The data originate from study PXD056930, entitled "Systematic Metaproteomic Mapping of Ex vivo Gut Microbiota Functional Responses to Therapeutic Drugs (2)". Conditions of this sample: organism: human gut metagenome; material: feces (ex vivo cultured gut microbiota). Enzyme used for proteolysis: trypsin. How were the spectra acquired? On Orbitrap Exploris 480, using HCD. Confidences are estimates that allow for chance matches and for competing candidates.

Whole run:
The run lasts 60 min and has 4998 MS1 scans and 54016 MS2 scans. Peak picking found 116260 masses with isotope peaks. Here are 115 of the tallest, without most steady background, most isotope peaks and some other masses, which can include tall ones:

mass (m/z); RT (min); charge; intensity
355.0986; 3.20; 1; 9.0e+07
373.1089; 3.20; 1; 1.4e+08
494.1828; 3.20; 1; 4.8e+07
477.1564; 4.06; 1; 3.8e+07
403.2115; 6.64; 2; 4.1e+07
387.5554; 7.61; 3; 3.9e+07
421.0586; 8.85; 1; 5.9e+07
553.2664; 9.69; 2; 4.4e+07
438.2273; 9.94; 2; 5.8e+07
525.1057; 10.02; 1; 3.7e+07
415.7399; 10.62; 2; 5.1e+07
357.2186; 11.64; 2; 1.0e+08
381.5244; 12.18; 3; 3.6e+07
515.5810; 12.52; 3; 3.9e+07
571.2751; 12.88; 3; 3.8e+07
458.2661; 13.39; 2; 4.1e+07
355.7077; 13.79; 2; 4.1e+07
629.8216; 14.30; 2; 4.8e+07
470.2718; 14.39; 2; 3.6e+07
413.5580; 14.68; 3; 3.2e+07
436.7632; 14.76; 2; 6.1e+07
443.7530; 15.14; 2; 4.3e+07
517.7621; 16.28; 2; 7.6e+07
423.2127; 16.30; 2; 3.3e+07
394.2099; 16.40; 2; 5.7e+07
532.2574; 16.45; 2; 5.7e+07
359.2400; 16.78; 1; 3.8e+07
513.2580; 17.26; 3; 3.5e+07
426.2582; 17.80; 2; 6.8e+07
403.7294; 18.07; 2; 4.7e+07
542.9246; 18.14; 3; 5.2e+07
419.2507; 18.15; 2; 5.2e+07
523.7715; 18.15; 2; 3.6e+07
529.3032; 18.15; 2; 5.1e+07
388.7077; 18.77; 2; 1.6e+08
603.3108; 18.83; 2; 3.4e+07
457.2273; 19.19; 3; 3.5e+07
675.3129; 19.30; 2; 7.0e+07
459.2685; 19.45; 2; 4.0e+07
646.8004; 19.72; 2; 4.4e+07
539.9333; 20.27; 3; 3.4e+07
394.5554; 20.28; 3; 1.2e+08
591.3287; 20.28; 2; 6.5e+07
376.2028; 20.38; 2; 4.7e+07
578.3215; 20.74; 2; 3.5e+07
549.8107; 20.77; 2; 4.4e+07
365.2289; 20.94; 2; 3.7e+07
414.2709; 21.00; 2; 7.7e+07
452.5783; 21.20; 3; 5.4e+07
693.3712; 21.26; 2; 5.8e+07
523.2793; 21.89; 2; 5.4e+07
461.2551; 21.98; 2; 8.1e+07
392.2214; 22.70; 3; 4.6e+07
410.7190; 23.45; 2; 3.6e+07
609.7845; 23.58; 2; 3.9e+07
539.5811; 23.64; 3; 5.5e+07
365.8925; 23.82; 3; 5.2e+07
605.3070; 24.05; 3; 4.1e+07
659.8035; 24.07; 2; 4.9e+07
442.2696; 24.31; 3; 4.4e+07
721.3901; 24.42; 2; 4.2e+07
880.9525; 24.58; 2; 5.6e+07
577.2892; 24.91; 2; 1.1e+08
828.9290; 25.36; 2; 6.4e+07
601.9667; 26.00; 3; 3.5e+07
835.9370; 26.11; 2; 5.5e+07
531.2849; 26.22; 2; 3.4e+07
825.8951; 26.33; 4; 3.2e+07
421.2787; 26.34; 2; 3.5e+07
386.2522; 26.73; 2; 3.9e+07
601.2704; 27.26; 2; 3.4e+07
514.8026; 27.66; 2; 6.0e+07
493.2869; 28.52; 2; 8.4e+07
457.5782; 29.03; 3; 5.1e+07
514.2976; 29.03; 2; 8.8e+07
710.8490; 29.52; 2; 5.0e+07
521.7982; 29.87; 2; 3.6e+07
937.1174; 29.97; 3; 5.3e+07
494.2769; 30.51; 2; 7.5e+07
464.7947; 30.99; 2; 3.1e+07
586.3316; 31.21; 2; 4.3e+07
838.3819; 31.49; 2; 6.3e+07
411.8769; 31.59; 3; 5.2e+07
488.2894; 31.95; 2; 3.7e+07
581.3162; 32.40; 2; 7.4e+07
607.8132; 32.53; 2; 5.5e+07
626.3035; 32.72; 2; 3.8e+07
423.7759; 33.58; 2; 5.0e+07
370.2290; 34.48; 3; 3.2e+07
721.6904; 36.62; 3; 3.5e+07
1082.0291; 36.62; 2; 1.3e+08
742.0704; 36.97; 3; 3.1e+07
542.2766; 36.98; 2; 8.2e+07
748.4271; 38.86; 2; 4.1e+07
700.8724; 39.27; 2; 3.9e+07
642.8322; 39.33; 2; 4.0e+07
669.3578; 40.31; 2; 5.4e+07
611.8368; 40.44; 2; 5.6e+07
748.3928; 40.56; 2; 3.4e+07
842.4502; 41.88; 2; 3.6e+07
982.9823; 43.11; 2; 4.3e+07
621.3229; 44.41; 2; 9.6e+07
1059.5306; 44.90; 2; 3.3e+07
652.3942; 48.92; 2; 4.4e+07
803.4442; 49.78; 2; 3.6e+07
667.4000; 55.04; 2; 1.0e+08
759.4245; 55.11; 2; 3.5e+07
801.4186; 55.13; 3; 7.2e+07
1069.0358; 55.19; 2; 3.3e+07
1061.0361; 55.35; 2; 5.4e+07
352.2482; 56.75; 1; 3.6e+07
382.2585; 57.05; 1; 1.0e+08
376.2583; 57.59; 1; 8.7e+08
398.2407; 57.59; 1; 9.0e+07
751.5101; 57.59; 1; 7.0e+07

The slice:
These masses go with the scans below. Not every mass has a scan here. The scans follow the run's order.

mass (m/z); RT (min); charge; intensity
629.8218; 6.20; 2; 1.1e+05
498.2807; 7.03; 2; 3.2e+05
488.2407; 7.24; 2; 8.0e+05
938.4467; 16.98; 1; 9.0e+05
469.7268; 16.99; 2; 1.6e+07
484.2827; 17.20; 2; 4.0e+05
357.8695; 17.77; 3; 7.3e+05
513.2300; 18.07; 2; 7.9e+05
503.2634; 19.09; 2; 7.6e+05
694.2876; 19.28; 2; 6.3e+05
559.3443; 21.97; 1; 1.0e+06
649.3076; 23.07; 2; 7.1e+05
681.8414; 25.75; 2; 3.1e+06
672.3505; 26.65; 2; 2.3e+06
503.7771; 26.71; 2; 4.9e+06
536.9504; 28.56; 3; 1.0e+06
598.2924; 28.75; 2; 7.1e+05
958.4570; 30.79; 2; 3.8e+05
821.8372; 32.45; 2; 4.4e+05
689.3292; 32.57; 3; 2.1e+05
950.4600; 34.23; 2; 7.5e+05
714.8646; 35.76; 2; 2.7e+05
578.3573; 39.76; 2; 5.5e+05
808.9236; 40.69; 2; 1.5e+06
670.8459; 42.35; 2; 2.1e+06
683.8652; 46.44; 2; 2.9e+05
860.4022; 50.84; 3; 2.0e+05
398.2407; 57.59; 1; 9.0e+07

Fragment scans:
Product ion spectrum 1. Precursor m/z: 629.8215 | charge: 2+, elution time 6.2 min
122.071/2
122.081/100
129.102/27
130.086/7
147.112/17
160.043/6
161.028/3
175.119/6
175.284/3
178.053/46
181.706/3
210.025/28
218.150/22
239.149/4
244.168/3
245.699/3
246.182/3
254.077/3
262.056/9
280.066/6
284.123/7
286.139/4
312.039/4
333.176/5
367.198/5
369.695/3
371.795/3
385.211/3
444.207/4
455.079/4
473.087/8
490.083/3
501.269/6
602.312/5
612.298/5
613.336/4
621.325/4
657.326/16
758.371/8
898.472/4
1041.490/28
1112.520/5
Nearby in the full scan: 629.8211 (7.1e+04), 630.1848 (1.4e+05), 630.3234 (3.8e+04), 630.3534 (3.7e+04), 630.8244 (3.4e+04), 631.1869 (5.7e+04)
Candidates, best first:
1. VRTNADTPADAK | probable, 90%
Fragment ions: 129.10 y(1)-H2O; 130.09 y(1)-NH3; 147.11 y(1); 218.15 y(2); 239.15 b(2)-NH3; 284.12 PAD internal; 333.18 y(3); 501.27 y(5); 602.31 y(6); 657.33 b(6); 758.37 b(7); 1041.49 b(10); 1112.52 b(11)

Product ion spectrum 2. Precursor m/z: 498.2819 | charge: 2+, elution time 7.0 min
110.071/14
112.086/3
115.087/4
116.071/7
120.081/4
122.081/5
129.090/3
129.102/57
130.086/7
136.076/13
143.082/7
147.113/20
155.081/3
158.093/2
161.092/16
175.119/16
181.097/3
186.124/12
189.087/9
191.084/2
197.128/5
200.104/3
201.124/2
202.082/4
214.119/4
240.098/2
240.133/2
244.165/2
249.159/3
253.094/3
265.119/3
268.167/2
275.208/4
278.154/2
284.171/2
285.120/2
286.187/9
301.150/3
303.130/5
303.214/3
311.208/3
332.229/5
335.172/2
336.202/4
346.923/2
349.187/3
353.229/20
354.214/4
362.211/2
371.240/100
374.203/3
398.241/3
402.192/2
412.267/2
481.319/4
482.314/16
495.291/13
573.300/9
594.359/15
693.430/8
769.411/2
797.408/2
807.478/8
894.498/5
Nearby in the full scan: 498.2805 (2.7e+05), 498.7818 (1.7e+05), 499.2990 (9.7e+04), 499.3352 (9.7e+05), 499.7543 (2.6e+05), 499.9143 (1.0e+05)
Candidates, best first:
1. TSNVVYGKK | secure, 99%
Fragment ions: 129.10 y(1)-H2O; 130.09 y(1)-NH3; 136.08 imm Y; 147.11 y(1); 161.09 a(2); 189.09 b(2); 275.21 y(2); 285.12 b(3)-H2O; 301.15 SNV internal; 303.13 b(3); 332.23 y(3); 349.19 YGK internal; 374.20 a(4); 402.19 b(4); 495.29 y(4); 594.36 y(5); 693.43 y(6); 807.48 y(7); 894.50 y(8)

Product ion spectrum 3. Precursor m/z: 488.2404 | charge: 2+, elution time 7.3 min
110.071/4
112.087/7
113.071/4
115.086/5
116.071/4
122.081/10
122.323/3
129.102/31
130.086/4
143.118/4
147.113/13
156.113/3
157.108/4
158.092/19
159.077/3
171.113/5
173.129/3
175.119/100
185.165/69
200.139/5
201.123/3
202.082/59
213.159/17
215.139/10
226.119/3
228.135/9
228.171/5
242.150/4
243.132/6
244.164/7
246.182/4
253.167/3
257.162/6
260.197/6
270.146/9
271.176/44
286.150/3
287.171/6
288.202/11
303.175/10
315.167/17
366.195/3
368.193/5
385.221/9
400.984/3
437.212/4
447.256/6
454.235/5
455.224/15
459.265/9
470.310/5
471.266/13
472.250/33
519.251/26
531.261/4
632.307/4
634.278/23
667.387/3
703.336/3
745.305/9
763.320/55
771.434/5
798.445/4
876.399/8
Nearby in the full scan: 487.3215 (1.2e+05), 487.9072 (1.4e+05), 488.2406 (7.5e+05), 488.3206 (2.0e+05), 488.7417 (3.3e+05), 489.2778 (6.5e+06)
Candidates, best first:
1. VIEN(+0.98)SEGAR | secure, 99%
Fragment ions: 112.09 imm R-NH3; 157.11 y(1)-H2O; 158.09 y(1)-NH3; 175.12 y(1); 185.17 a(2); 213.16 b(2); 215.14 IE-CO internal; 243.13 IE internal; 286.15 y(3)-NH3; 303.18 y(3); 519.25 y(5); 634.28 y(6); 745.31 y(7)-H2O; 763.32 y(7); 876.40 y(8)

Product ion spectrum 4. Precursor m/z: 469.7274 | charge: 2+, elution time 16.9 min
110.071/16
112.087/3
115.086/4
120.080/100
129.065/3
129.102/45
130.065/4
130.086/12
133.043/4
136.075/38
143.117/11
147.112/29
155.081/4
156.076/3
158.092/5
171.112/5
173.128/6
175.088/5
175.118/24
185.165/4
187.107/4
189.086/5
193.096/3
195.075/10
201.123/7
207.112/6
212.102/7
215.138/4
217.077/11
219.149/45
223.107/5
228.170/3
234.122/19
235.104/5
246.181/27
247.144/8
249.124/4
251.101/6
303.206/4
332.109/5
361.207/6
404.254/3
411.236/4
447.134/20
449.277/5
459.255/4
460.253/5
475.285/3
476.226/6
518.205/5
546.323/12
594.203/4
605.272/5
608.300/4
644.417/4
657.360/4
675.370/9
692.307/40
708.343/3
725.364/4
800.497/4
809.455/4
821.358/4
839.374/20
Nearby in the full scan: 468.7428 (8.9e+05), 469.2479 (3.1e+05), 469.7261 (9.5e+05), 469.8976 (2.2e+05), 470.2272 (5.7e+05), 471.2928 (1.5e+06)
Candidates, best first:
1. VFSEDDVK | secure, 99%
Fragment ions: 120.08 imm F; 129.10 y(1)-H2O; 130.09 y(1)-NH3; 147.11 y(1); 219.15 a(2); 228.17 y(2)-H2O; 246.18 y(2); 247.14 b(2); 332.11 SED internal; 361.21 y(3); 447.13 SEDD internal; 605.27 y(5); 692.31 y(6); 821.36 y(7)-H2O; 839.37 y(7)

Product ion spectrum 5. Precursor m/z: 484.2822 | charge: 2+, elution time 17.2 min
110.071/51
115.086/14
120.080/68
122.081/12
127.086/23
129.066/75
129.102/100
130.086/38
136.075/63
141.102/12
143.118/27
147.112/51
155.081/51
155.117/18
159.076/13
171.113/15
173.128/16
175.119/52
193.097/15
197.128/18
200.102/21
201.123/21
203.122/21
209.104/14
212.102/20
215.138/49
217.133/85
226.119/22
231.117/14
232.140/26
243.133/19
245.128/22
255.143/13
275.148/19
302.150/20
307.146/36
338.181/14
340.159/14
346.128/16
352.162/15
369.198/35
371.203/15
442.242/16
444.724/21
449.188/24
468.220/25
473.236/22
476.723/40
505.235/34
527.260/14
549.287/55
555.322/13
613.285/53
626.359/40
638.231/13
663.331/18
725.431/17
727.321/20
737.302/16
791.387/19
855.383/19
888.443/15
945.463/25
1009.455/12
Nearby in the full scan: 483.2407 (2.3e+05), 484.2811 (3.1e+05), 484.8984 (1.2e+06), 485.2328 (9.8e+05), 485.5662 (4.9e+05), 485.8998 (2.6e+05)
Candidates, best first:
1. ELVALAHSK | secure, 99%
Fragment ions: 110.07 imm H; 129.10 y(1)-H2O; 130.09 y(1)-NH3; 147.11 y(1); 215.14 a(2); 243.13 b(2); 371.20 y(3); 442.24 y(4); 555.32 y(5); 626.36 y(6); 725.43 y(7)
Further peaks fit a co-eluting peptide: AGAPFGPGANPM(+15.99)HGR (3+), giving 129.07 b(2); 175.12 y(1); 200.10 b(3); 232.14 y(2); 369.20 y(3); 613.29 y(5); 855.38 y(8); 1009.46 y(10)

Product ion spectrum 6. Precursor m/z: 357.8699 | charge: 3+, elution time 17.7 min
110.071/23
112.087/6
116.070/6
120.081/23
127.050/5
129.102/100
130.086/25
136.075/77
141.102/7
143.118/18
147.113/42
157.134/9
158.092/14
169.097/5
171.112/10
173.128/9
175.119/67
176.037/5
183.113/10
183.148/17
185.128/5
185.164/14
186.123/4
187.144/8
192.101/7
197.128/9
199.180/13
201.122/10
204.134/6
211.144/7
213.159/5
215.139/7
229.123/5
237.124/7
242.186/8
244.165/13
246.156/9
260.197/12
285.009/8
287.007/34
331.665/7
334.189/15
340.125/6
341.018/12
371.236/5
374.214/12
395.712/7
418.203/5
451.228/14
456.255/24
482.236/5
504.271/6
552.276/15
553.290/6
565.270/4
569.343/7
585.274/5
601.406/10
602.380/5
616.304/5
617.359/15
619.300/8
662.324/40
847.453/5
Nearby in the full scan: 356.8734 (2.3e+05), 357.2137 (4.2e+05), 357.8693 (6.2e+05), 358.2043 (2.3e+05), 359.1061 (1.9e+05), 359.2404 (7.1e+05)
Candidates, best first:
1. APLKPFQDR | probable, 95%
Fragment ions: 112.09 imm R-NH3; 120.08 imm F; 141.10 a(2); 158.09 y(1)-NH3; 169.10 b(2); 175.12 y(1); 197.13 b(4)-NH3++; 331.67 y(5)++; 334.19 y(8)+++; 395.71 y(6)++; 418.20 y(3); 565.27 y(4); 662.32 y(5)

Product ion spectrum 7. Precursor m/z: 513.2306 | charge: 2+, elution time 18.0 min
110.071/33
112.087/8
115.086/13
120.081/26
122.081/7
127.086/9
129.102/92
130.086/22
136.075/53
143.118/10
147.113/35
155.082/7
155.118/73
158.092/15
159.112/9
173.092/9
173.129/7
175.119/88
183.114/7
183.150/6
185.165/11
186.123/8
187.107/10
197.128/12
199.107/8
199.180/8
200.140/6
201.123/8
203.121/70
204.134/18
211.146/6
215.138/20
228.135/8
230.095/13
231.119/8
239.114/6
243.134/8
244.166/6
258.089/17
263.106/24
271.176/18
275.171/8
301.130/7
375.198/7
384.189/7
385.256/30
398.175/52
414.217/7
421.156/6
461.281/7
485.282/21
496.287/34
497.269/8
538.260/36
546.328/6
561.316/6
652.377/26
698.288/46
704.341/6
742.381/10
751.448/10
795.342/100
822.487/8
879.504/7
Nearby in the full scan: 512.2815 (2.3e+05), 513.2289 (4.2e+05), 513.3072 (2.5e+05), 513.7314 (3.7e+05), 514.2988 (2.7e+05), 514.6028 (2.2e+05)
Candidates, best first:
1. VMPC(+57.02)YAER | probable, 90%
Fragment ions: 112.09 imm R-NH3; 136.08 imm Y; 158.09 y(1)-NH3; 175.12 y(1); 203.12 a(2); 375.20 y(3); 398.18 y(6)++; 421.16 PC(+57.02)Y internal; 538.26 y(4); 698.29 y(5); 795.34 y(6)

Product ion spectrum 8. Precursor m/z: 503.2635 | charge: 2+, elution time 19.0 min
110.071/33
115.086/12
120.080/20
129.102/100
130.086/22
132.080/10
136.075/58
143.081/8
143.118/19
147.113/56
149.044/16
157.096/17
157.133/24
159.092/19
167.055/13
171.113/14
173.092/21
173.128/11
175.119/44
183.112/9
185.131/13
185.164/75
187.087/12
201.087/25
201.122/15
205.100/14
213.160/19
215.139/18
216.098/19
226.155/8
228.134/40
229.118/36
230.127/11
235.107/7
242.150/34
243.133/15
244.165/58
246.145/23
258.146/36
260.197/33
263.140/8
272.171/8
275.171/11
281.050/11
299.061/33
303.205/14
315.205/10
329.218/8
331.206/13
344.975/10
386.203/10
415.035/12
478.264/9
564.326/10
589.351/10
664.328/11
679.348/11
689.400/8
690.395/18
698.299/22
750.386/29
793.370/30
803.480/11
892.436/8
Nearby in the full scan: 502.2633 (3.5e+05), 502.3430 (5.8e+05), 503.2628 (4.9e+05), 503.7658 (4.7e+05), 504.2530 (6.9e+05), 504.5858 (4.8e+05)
Candidates, best first:
1. LVEADYAPK | secure, 99%
Fragment ions: 129.10 y(1)-H2O; 130.09 y(1)-NH3; 136.08 imm Y; 147.11 y(1); 185.16 a(2); 213.16 b(2); 226.16 y(2)-H2O; 244.17 y(2); 315.21 y(3); 478.26 y(4); 664.33 y(6); 793.37 y(7); 892.44 y(8)

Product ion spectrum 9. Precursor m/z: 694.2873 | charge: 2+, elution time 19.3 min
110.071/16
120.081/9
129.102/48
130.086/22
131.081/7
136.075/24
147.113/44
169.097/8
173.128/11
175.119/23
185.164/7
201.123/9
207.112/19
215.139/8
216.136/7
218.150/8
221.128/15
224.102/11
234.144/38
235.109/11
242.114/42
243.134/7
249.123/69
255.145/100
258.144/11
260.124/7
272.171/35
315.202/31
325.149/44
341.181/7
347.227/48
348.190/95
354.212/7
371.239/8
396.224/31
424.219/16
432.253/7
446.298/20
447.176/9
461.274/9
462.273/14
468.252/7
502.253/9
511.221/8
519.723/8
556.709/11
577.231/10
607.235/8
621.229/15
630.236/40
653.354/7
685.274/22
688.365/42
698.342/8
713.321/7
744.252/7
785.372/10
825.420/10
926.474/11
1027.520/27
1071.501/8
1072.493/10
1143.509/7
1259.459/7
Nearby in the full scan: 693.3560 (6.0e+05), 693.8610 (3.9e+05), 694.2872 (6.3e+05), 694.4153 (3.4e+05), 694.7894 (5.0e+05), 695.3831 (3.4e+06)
Candidates, best first: not identified

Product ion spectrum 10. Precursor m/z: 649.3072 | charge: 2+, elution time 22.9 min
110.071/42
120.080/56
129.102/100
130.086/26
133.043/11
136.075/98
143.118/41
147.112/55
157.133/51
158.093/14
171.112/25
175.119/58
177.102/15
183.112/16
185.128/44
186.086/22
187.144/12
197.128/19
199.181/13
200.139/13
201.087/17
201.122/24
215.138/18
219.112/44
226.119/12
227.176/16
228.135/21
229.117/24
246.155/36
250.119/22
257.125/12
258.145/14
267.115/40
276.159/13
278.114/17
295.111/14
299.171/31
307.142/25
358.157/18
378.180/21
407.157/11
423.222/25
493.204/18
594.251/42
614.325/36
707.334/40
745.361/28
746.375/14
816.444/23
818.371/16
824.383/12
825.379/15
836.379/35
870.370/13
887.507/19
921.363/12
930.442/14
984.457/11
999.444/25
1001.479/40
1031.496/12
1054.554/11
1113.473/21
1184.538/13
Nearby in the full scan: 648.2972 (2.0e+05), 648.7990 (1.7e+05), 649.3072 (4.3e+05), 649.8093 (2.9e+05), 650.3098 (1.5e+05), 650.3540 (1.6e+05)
Candidates, best first:
1. LANYEITDAC(+57.02)K | secure, 99%
Fragment ions: 129.10 y(1)-H2O; 130.09 y(1)-NH3; 133.04 imm C(cam); 136.08 imm Y; 147.11 y(1); 157.13 a(2); 185.13 b(2); 299.17 b(3); 307.14 y(2); 378.18 y(3); 407.16 NYE internal; 493.20 y(4); 594.25 y(5); 707.33 y(6); 818.37 y(7)-H2O; 836.38 y(7); 999.44 y(8); 1113.47 y(9); 1184.54 y(10)
Further peaks fit a co-eluting peptide: YMANAMGPEGVR (2+), giving 175.12 y(1); 295.11 b(2); 614.33 y(6); 745.36 y(7); 930.44 y(9); 1001.48 y(10)

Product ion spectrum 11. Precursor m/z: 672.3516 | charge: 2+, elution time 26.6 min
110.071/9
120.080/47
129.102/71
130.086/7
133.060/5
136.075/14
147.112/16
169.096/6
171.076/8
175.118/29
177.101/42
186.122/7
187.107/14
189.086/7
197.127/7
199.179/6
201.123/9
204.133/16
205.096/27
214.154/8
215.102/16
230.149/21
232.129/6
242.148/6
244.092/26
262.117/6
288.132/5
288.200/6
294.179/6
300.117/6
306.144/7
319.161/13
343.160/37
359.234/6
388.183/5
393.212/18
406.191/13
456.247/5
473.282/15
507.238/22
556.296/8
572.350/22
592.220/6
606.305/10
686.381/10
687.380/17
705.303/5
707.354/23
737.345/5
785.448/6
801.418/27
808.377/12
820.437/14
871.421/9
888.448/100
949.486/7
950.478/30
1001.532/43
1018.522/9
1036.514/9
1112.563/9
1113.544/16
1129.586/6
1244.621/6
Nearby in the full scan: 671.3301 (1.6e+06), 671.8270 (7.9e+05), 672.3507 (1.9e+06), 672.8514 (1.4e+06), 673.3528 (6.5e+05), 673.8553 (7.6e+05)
Candidates, best first:
1. VDQLSNDVNAIR | secure, 99%
Fragment ions: 175.12 y(1); 187.11 a(2); 215.10 b(2); 288.20 y(2); 343.16 b(3); 359.23 y(3); 456.25 b(4); 473.28 y(4); 556.30 y(10)-H2O++; 572.35 y(5); 687.38 y(6); 801.42 y(7); 871.42 b(8); 888.45 y(8); 1001.53 y(9); 1112.56 y(10)-NH3; 1129.59 y(10); 1244.62 y(11)

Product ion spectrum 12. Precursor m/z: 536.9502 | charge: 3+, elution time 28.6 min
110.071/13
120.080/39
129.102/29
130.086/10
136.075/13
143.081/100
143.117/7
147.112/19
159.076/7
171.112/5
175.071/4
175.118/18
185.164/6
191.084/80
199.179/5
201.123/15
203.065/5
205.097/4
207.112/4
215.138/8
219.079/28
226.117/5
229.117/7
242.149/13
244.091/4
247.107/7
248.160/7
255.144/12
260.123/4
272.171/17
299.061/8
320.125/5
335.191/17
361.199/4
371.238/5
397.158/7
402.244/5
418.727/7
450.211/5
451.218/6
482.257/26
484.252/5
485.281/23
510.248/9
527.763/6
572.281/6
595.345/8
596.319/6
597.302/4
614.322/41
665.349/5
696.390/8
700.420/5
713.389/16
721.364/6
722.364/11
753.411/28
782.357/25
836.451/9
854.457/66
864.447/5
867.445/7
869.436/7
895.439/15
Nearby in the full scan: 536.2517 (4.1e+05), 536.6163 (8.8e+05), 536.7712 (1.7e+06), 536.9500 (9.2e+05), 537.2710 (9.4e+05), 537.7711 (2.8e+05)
Candidates, best first:
1. GMAHITGGGLVENVPR via the M+1 peak | secure, 99%
Fragment ions: 110.07 imm H; 175.12 y(1); 255.14 y(2)-NH3; 272.17 y(2); 371.24 y(3); 485.28 y(4); 510.25 b(5); 597.30 y(5)-NH3; 614.32 y(5); 713.39 y(6); 782.36 b(9); 867.45 a(10); 895.44 b(10)

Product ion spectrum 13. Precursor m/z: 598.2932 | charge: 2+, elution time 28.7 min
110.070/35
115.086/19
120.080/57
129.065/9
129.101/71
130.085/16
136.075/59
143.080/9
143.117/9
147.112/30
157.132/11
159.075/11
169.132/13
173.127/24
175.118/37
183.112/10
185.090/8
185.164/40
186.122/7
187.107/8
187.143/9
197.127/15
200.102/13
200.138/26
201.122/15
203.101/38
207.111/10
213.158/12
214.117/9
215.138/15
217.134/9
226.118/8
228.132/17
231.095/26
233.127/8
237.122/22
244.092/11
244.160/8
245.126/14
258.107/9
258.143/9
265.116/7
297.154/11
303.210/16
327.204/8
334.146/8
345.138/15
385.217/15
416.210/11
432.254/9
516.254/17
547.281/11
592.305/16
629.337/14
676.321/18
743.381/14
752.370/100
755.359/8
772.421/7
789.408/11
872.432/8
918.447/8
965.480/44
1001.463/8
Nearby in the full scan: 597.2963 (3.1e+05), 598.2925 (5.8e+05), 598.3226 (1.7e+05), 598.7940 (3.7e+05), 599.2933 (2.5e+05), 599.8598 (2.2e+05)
Candidates, best first:
1. TEGGVPFTMTR | uncertain, 55%
Fragment ions: 120.08 imm F; 175.12 y(1); 203.10 a(2); 214.12 GGV internal; 231.10 b(2); 244.09 EGG internal; 345.14 b(4); 752.37 y(6); 965.48 y(9)

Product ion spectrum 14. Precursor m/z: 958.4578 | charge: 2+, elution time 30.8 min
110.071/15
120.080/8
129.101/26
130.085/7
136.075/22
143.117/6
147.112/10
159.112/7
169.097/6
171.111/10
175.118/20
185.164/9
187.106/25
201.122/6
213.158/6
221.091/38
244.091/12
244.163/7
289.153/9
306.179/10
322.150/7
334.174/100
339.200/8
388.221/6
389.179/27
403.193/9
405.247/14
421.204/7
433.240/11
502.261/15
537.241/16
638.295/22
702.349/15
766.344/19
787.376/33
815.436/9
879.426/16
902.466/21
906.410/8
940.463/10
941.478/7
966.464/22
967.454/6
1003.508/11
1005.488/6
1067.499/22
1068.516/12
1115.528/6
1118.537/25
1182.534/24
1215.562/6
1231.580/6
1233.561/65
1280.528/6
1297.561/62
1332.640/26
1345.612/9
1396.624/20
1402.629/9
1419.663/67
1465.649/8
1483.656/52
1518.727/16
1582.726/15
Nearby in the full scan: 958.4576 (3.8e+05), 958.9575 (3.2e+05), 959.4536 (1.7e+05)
Candidates, best first:
1. YGIVSVDDTSLQTSQM(+15.99)R | secure, 99%
Fragment ions: 136.08 imm Y; 143.12 GI-CO internal; 159.11 VS-CO internal; 169.10 VS-H2O internal; 171.11 GI internal; 175.12 y(1); 185.16 IV-CO internal; 187.11 VS internal; 201.12 SL internal; 213.16 IV internal; 221.09 b(2); 306.18 a(3); 322.15 y(2); 334.17 b(3); 405.25 a(4); 433.24 b(4); 502.26 b(5)-H2O; 537.24 y(4); 638.30 y(5); 702.35 y(6)-CH4SO; 766.34 y(6); 815.44 y(7)-CH4SO; 879.43 y(7); 902.47 y(8)-CH4SO; 966.46 y(8); 1003.51 y(9)-CH4SO; 1067.50 y(9); 1118.54 y(10)-CH4SO; 1182.53 y(10); 1233.56 y(11)-CH4SO; 1280.53 y(11)-NH3; 1297.56 y(11); 1396.62 y(12); 1419.66 y(13)-CH4SO; 1465.65 y(13)-H2O; 1483.66 y(13); 1518.73 y(14)-CH4SO; 1582.73 y(14)

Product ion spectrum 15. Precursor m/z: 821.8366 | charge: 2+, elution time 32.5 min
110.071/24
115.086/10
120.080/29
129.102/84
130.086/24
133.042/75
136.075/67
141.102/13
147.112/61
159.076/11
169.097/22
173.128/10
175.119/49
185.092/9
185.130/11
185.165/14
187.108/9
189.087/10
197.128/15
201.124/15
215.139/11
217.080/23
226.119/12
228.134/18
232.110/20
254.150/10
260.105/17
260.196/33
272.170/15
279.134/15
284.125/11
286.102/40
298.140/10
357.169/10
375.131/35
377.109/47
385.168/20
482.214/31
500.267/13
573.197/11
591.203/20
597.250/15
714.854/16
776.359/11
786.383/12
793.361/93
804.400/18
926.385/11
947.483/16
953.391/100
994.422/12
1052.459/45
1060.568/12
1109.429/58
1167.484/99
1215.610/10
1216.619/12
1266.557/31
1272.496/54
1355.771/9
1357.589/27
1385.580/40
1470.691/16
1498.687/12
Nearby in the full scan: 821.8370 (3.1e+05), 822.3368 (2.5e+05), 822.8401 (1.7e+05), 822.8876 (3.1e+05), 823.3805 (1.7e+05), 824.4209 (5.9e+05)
Candidates, best first:
1. TDC(+57.02)VDVC(+57.02)PVDC(+57.02)FR | secure, 99%
Fragment ions: 120.08 imm F; 133.04 imm C(cam); 175.12 y(1); 189.09 a(2); 217.08 b(2); 375.13 DC(+57.02)V internal; 377.11 b(3); 482.21 y(3); 573.20 b(5)-H2O; 591.20 b(5); 793.36 y(6); 953.39 y(7); 1052.46 y(8); 1167.48 y(9); 1266.56 y(10)

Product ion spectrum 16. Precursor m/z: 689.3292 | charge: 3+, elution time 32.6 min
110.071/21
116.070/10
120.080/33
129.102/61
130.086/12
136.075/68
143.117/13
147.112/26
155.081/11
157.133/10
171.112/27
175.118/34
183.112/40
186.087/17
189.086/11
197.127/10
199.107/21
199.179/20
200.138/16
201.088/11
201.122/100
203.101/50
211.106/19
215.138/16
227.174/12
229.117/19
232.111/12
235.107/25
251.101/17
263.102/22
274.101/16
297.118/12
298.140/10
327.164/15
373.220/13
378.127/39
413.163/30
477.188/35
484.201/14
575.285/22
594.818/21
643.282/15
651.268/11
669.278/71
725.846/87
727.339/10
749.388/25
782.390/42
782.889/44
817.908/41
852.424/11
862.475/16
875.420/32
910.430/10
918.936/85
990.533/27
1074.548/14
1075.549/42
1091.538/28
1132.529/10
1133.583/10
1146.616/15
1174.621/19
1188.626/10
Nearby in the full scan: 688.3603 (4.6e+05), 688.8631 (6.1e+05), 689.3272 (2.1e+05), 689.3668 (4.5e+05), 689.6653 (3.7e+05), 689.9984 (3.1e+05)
Candidates, best first:
1. EVSDALATEGTMDRELTAR via the M+1 peak | probable, 90%
Fragment ions: 175.12 y(1); 201.12 a(2); 211.11 b(2)-H2O; 229.12 b(2); 274.10 SDA internal; 298.14 b(3)-H2O; 373.22 y(6)++; 413.16 b(4)-H2O; 484.20 b(5)-H2O; 575.29 y(10)++; 725.85 y(13)++; 782.39 y(14)++; 782.89 y(14)++ M+1; 817.91 y(15)++; 875.42 y(16)++; 918.94 y(17)++; 1132.53 y(10)-NH3

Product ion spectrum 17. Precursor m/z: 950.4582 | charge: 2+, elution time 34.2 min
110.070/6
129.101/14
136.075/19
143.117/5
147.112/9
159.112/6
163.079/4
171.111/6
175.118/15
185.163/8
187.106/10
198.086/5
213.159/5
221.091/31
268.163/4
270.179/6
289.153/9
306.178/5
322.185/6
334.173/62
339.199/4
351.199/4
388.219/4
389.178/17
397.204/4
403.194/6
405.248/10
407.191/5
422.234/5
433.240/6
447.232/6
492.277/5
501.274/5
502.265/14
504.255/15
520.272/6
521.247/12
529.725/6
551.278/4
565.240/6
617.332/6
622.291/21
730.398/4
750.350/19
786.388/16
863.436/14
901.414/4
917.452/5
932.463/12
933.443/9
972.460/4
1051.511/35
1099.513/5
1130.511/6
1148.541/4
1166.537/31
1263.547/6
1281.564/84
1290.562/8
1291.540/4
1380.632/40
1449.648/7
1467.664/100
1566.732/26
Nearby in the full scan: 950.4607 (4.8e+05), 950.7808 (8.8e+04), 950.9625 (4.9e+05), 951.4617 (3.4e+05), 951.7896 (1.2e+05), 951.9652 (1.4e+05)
Against scan 14, this peptide measures about 16.00 Da lighter. The peaks in common include scan 14's b(2), b(3), b(4) and y(1). Shifted by that mass: scan 14's y(4) to 521.25, y(5) to 622.29, y(6) to 750.35, y(7) to 863.44, y(9) to 1051.51.
Candidates, best first:
1. YGIVSVDDTSLQTSQMR | secure, 99%
Fragment ions: 136.08 imm Y; 143.12 GI-CO internal; 159.11 VS-CO internal; 171.11 GI internal; 175.12 y(1); 185.16 IV-CO internal; 187.11 VS internal; 213.16 IV internal; 221.09 b(2); 270.18 GIV internal; 306.18 a(3); 334.17 b(3); 405.25 a(4); 433.24 b(4); 492.28 a(5); 502.27 b(5)-H2O; 520.27 b(5); 521.25 y(4); 622.29 y(5); 750.35 y(6); 863.44 y(7); 933.44 y(8)-NH3; 1051.51 y(9); 1166.54 y(10); 1263.55 y(11)-H2O; 1281.56 y(11); 1380.63 y(12); 1467.66 y(13); 1566.73 y(14)

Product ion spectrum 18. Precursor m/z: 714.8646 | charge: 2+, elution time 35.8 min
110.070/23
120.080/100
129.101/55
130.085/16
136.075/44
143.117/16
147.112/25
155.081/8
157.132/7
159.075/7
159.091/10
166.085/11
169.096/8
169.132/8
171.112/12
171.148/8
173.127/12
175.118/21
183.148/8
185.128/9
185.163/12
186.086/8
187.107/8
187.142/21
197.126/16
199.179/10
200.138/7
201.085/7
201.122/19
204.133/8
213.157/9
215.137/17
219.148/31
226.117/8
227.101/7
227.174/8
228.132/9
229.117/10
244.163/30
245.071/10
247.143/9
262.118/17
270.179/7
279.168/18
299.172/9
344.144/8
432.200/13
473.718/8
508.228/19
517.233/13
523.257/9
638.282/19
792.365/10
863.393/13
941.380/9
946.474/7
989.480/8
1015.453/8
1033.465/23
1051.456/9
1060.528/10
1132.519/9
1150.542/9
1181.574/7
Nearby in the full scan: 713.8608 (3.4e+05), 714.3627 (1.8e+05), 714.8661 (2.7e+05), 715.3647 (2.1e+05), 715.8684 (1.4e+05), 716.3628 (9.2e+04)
Candidates, best first:
1. SIGHQDPGATSVLF | secure, 99%
Fragment ions: 110.07 imm H; 120.08 imm F; 166.09 y(1); 173.13 a(2); 201.12 b(2); 226.12 PGA internal; 279.17 y(2); 432.20 b(9)++; 473.72 b(10)-H2O++; 517.23 b(11)-H2O++; 523.26 b(5); 638.28 b(6); 792.37 b(8); 863.39 b(9); 1033.47 b(11)-H2O; 1132.52 b(12)-H2O; 1150.54 b(12)

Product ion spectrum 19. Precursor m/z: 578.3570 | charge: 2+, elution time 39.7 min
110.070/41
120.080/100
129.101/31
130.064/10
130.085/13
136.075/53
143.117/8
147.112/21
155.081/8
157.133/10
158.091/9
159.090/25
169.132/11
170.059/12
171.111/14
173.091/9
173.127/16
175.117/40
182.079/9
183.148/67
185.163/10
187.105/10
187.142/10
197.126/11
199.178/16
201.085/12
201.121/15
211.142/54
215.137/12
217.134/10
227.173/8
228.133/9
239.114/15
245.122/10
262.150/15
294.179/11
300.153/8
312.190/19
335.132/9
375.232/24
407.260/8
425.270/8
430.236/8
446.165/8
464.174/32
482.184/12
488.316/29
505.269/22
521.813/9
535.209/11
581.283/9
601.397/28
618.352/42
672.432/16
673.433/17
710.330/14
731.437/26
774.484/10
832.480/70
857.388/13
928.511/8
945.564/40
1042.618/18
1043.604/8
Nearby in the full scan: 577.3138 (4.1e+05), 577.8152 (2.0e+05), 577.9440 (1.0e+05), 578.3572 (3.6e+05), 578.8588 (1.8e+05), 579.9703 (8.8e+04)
Candidates, best first:
1. IPLTILTAASR | secure, 99%
Fragment ions: 158.09 y(1)-NH3; 175.12 y(1); 183.15 a(2); 211.14 b(2); 245.12 y(2)-NH3; 262.15 y(2); 294.18 PLT-H2O internal; 312.19 PLT internal; 407.26 b(4)-H2O; 425.27 b(4); 505.27 y(5); 521.81 y(10)++; 618.35 y(6); 731.44 y(7); 832.48 y(8); 945.56 y(9); 1042.62 y(10)

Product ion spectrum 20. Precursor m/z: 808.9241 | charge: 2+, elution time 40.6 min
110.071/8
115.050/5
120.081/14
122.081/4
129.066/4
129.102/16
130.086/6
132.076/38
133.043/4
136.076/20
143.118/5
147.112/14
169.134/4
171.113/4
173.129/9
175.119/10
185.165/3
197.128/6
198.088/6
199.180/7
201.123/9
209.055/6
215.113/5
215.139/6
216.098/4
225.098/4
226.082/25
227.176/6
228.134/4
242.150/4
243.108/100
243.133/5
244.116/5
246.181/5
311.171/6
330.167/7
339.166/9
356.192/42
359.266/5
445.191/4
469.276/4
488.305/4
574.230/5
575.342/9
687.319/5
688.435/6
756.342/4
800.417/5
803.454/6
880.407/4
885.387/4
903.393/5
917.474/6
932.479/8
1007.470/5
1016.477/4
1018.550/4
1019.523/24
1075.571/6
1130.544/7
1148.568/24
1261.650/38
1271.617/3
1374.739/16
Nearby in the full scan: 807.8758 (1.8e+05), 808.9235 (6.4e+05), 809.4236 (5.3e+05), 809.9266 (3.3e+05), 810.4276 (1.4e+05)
Candidates, best first:
1. NQILESEDISELVK | secure, 99%
Fragment ions: 129.10 y(1)-H2O; 130.09 y(1)-NH3; 147.11 y(1); 173.13 IS-CO internal; 199.18 IL-CO internal; 201.12 IS internal; 215.11 a(2); 215.14 LE-CO internal; 225.10 b(2)-H2O; 226.08 b(2)-NH3; 227.18 IL internal; 242.15 QI internal; 243.11 b(2); 243.13 LE internal; 246.18 y(2); 330.17 LES internal; 339.17 b(3)-NH3; 356.19 b(3); 359.27 y(3); 445.19 SEDI internal; 469.28 b(4); 488.31 y(4); 575.34 y(5); 800.42 parent-NH3++; 803.45 y(7); 1019.52 y(9); 1130.54 y(10)-H2O; 1148.57 y(10); 1261.65 y(11); 1374.74 y(12)

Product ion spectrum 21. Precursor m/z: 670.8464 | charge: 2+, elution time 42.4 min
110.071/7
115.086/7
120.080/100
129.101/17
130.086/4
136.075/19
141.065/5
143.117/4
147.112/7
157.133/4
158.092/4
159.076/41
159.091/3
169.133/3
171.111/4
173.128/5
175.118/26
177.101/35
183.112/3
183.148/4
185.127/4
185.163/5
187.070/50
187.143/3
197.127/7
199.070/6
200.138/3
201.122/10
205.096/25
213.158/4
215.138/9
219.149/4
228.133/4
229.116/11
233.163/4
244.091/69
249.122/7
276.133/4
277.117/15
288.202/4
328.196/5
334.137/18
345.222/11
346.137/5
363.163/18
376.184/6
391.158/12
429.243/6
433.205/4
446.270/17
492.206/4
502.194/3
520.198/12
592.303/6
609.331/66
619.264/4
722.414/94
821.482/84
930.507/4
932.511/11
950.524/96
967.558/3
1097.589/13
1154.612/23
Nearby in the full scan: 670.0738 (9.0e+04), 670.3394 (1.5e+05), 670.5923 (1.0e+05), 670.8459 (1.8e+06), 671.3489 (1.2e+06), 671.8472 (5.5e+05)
Candidates, best first:
1. DAGFEVIYTGIR | secure, 99%
Fragment ions: 120.08 imm F; 136.08 imm Y; 143.12 GI-CO internal; 158.09 y(1)-NH3; 159.08 a(2); 171.11 GI internal; 175.12 y(1); 177.10 GF-CO internal; 185.16 VI-CO internal; 187.07 b(2); 201.12 EV-CO internal; 205.10 GF internal; 213.16 VI internal; 229.12 EV internal; 244.09 b(3); 249.12 FE-CO internal; 276.13 AGF internal; 277.12 FE internal; 288.20 y(2); 328.20 y(3)-NH3; 334.14 GFE internal; 345.22 y(3); 363.16 a(4); 376.18 FEV internal; 391.16 b(4); 429.24 y(4)-NH3; 433.21 GFEV internal; 446.27 y(4); 492.21 a(5); 502.19 b(5)-H2O; 520.20 b(5); 592.30 y(5)-NH3; 609.33 y(5); 619.26 b(6); 722.41 y(6); 821.48 y(7); 932.51 y(8)-H2O; 950.52 y(8); 1097.59 y(9); 1154.61 y(10)

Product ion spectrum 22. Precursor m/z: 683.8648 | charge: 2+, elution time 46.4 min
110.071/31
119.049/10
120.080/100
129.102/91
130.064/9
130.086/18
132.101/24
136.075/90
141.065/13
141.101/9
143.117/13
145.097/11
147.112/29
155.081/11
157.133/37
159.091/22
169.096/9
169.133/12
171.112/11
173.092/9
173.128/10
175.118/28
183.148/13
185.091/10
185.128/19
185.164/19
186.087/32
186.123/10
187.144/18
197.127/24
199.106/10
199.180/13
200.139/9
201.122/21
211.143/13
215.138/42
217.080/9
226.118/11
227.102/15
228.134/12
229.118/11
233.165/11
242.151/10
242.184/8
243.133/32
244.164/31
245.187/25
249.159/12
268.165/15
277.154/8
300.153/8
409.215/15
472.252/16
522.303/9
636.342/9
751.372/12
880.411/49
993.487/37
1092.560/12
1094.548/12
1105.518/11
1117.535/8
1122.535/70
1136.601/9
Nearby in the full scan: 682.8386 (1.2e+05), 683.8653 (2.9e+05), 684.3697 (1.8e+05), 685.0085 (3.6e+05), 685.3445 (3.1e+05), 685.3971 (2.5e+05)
Candidates, best first:
1. GTLHLNDELEIL | secure, 99%
Fragment ions: 110.07 imm H; 132.10 y(1); 141.07 b(2)-H2O; 244.16 a(3); 245.19 y(2); 409.22 b(4); 522.30 b(5); 636.34 b(6); 751.37 b(7); 880.41 b(8); 993.49 b(9); 1094.55 a(10); 1105.52 b(10)-NH3; 1122.54 b(10)

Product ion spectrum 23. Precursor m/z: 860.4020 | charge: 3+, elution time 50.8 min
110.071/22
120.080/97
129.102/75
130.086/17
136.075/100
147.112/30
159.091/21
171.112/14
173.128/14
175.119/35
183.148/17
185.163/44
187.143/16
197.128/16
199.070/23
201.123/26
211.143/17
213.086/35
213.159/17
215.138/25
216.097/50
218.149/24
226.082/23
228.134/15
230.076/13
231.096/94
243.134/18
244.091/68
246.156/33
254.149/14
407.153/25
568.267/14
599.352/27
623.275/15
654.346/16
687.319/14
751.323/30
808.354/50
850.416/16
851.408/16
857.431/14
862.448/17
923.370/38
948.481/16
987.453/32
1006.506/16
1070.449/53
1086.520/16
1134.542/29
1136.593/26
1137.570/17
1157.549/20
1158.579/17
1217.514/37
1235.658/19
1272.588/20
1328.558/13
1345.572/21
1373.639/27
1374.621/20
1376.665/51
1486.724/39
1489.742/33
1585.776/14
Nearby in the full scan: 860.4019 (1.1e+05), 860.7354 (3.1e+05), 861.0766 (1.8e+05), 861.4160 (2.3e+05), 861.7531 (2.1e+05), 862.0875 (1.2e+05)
Candidates, best first:
1. NEYSNDASLVLTDAVHVGDTMEAK | secure, 99%
Fragment ions: 110.07 imm H; 129.10 y(1)-H2O; 130.09 y(1)-NH3; 136.08 imm Y; 147.11 y(1); 201.12 y(2)-NH3; 216.10 a(2); 218.15 y(2); 226.08 b(2)-H2O; 244.09 b(2); 407.15 b(3); 687.32 y(13)++; 751.32 y(7); 987.45 y(9); 1086.52 y(10); 1157.55 y(11); 1272.59 y(12); 1373.64 y(13); 1486.72 y(14); 1585.78 y(15)
Further peaks fit a co-eluting peptide: LPGVKPEGLMGGVQFFDGQFDDAR (3+), giving 175.12 y(1); 211.14 b(2); 246.16 y(2); 623.28 y(5); 808.35 y(7); 1070.45 y(9); 1217.51 y(10); 1345.57 y(11)

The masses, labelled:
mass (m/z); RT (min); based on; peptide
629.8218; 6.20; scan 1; VRTNADTPADAK
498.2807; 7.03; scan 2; TSNVVYGKK
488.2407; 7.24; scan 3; VIEN(+0.98)SEGAR
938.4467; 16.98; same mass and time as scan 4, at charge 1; VFSEDDVK
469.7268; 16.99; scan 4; VFSEDDVK
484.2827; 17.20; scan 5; ELVALAHSK
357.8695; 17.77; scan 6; APLKPFQDR
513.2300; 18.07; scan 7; VMPC(+57.02)YAER
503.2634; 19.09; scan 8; LVEADYAPK
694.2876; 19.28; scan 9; unknown
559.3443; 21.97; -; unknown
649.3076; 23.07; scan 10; LANYEITDAC(+57.02)K
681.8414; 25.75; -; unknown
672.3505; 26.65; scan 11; VDQLSNDVNAIR
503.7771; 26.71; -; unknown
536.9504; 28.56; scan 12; GMAHITGGGLVENVPR via the M+1 peak
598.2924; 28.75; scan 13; TEGGVPFTMTR (uncertain)
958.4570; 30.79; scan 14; YGIVSVDDTSLQTSQM(+15.99)R
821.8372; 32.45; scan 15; TDC(+57.02)VDVC(+57.02)PVDC(+57.02)FR
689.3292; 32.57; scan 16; EVSDALATEGTMDRELTAR via the M+1 peak
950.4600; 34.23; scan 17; YGIVSVDDTSLQTSQMR
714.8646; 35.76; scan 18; SIGHQDPGATSVLF
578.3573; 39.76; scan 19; IPLTILTAASR
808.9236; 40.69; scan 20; NQILESEDISELVK
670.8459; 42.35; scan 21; DAGFEVIYTGIR
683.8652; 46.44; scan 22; GTLHLNDELEIL
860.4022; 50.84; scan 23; NEYSNDASLVLTDAVHVGDTMEAK
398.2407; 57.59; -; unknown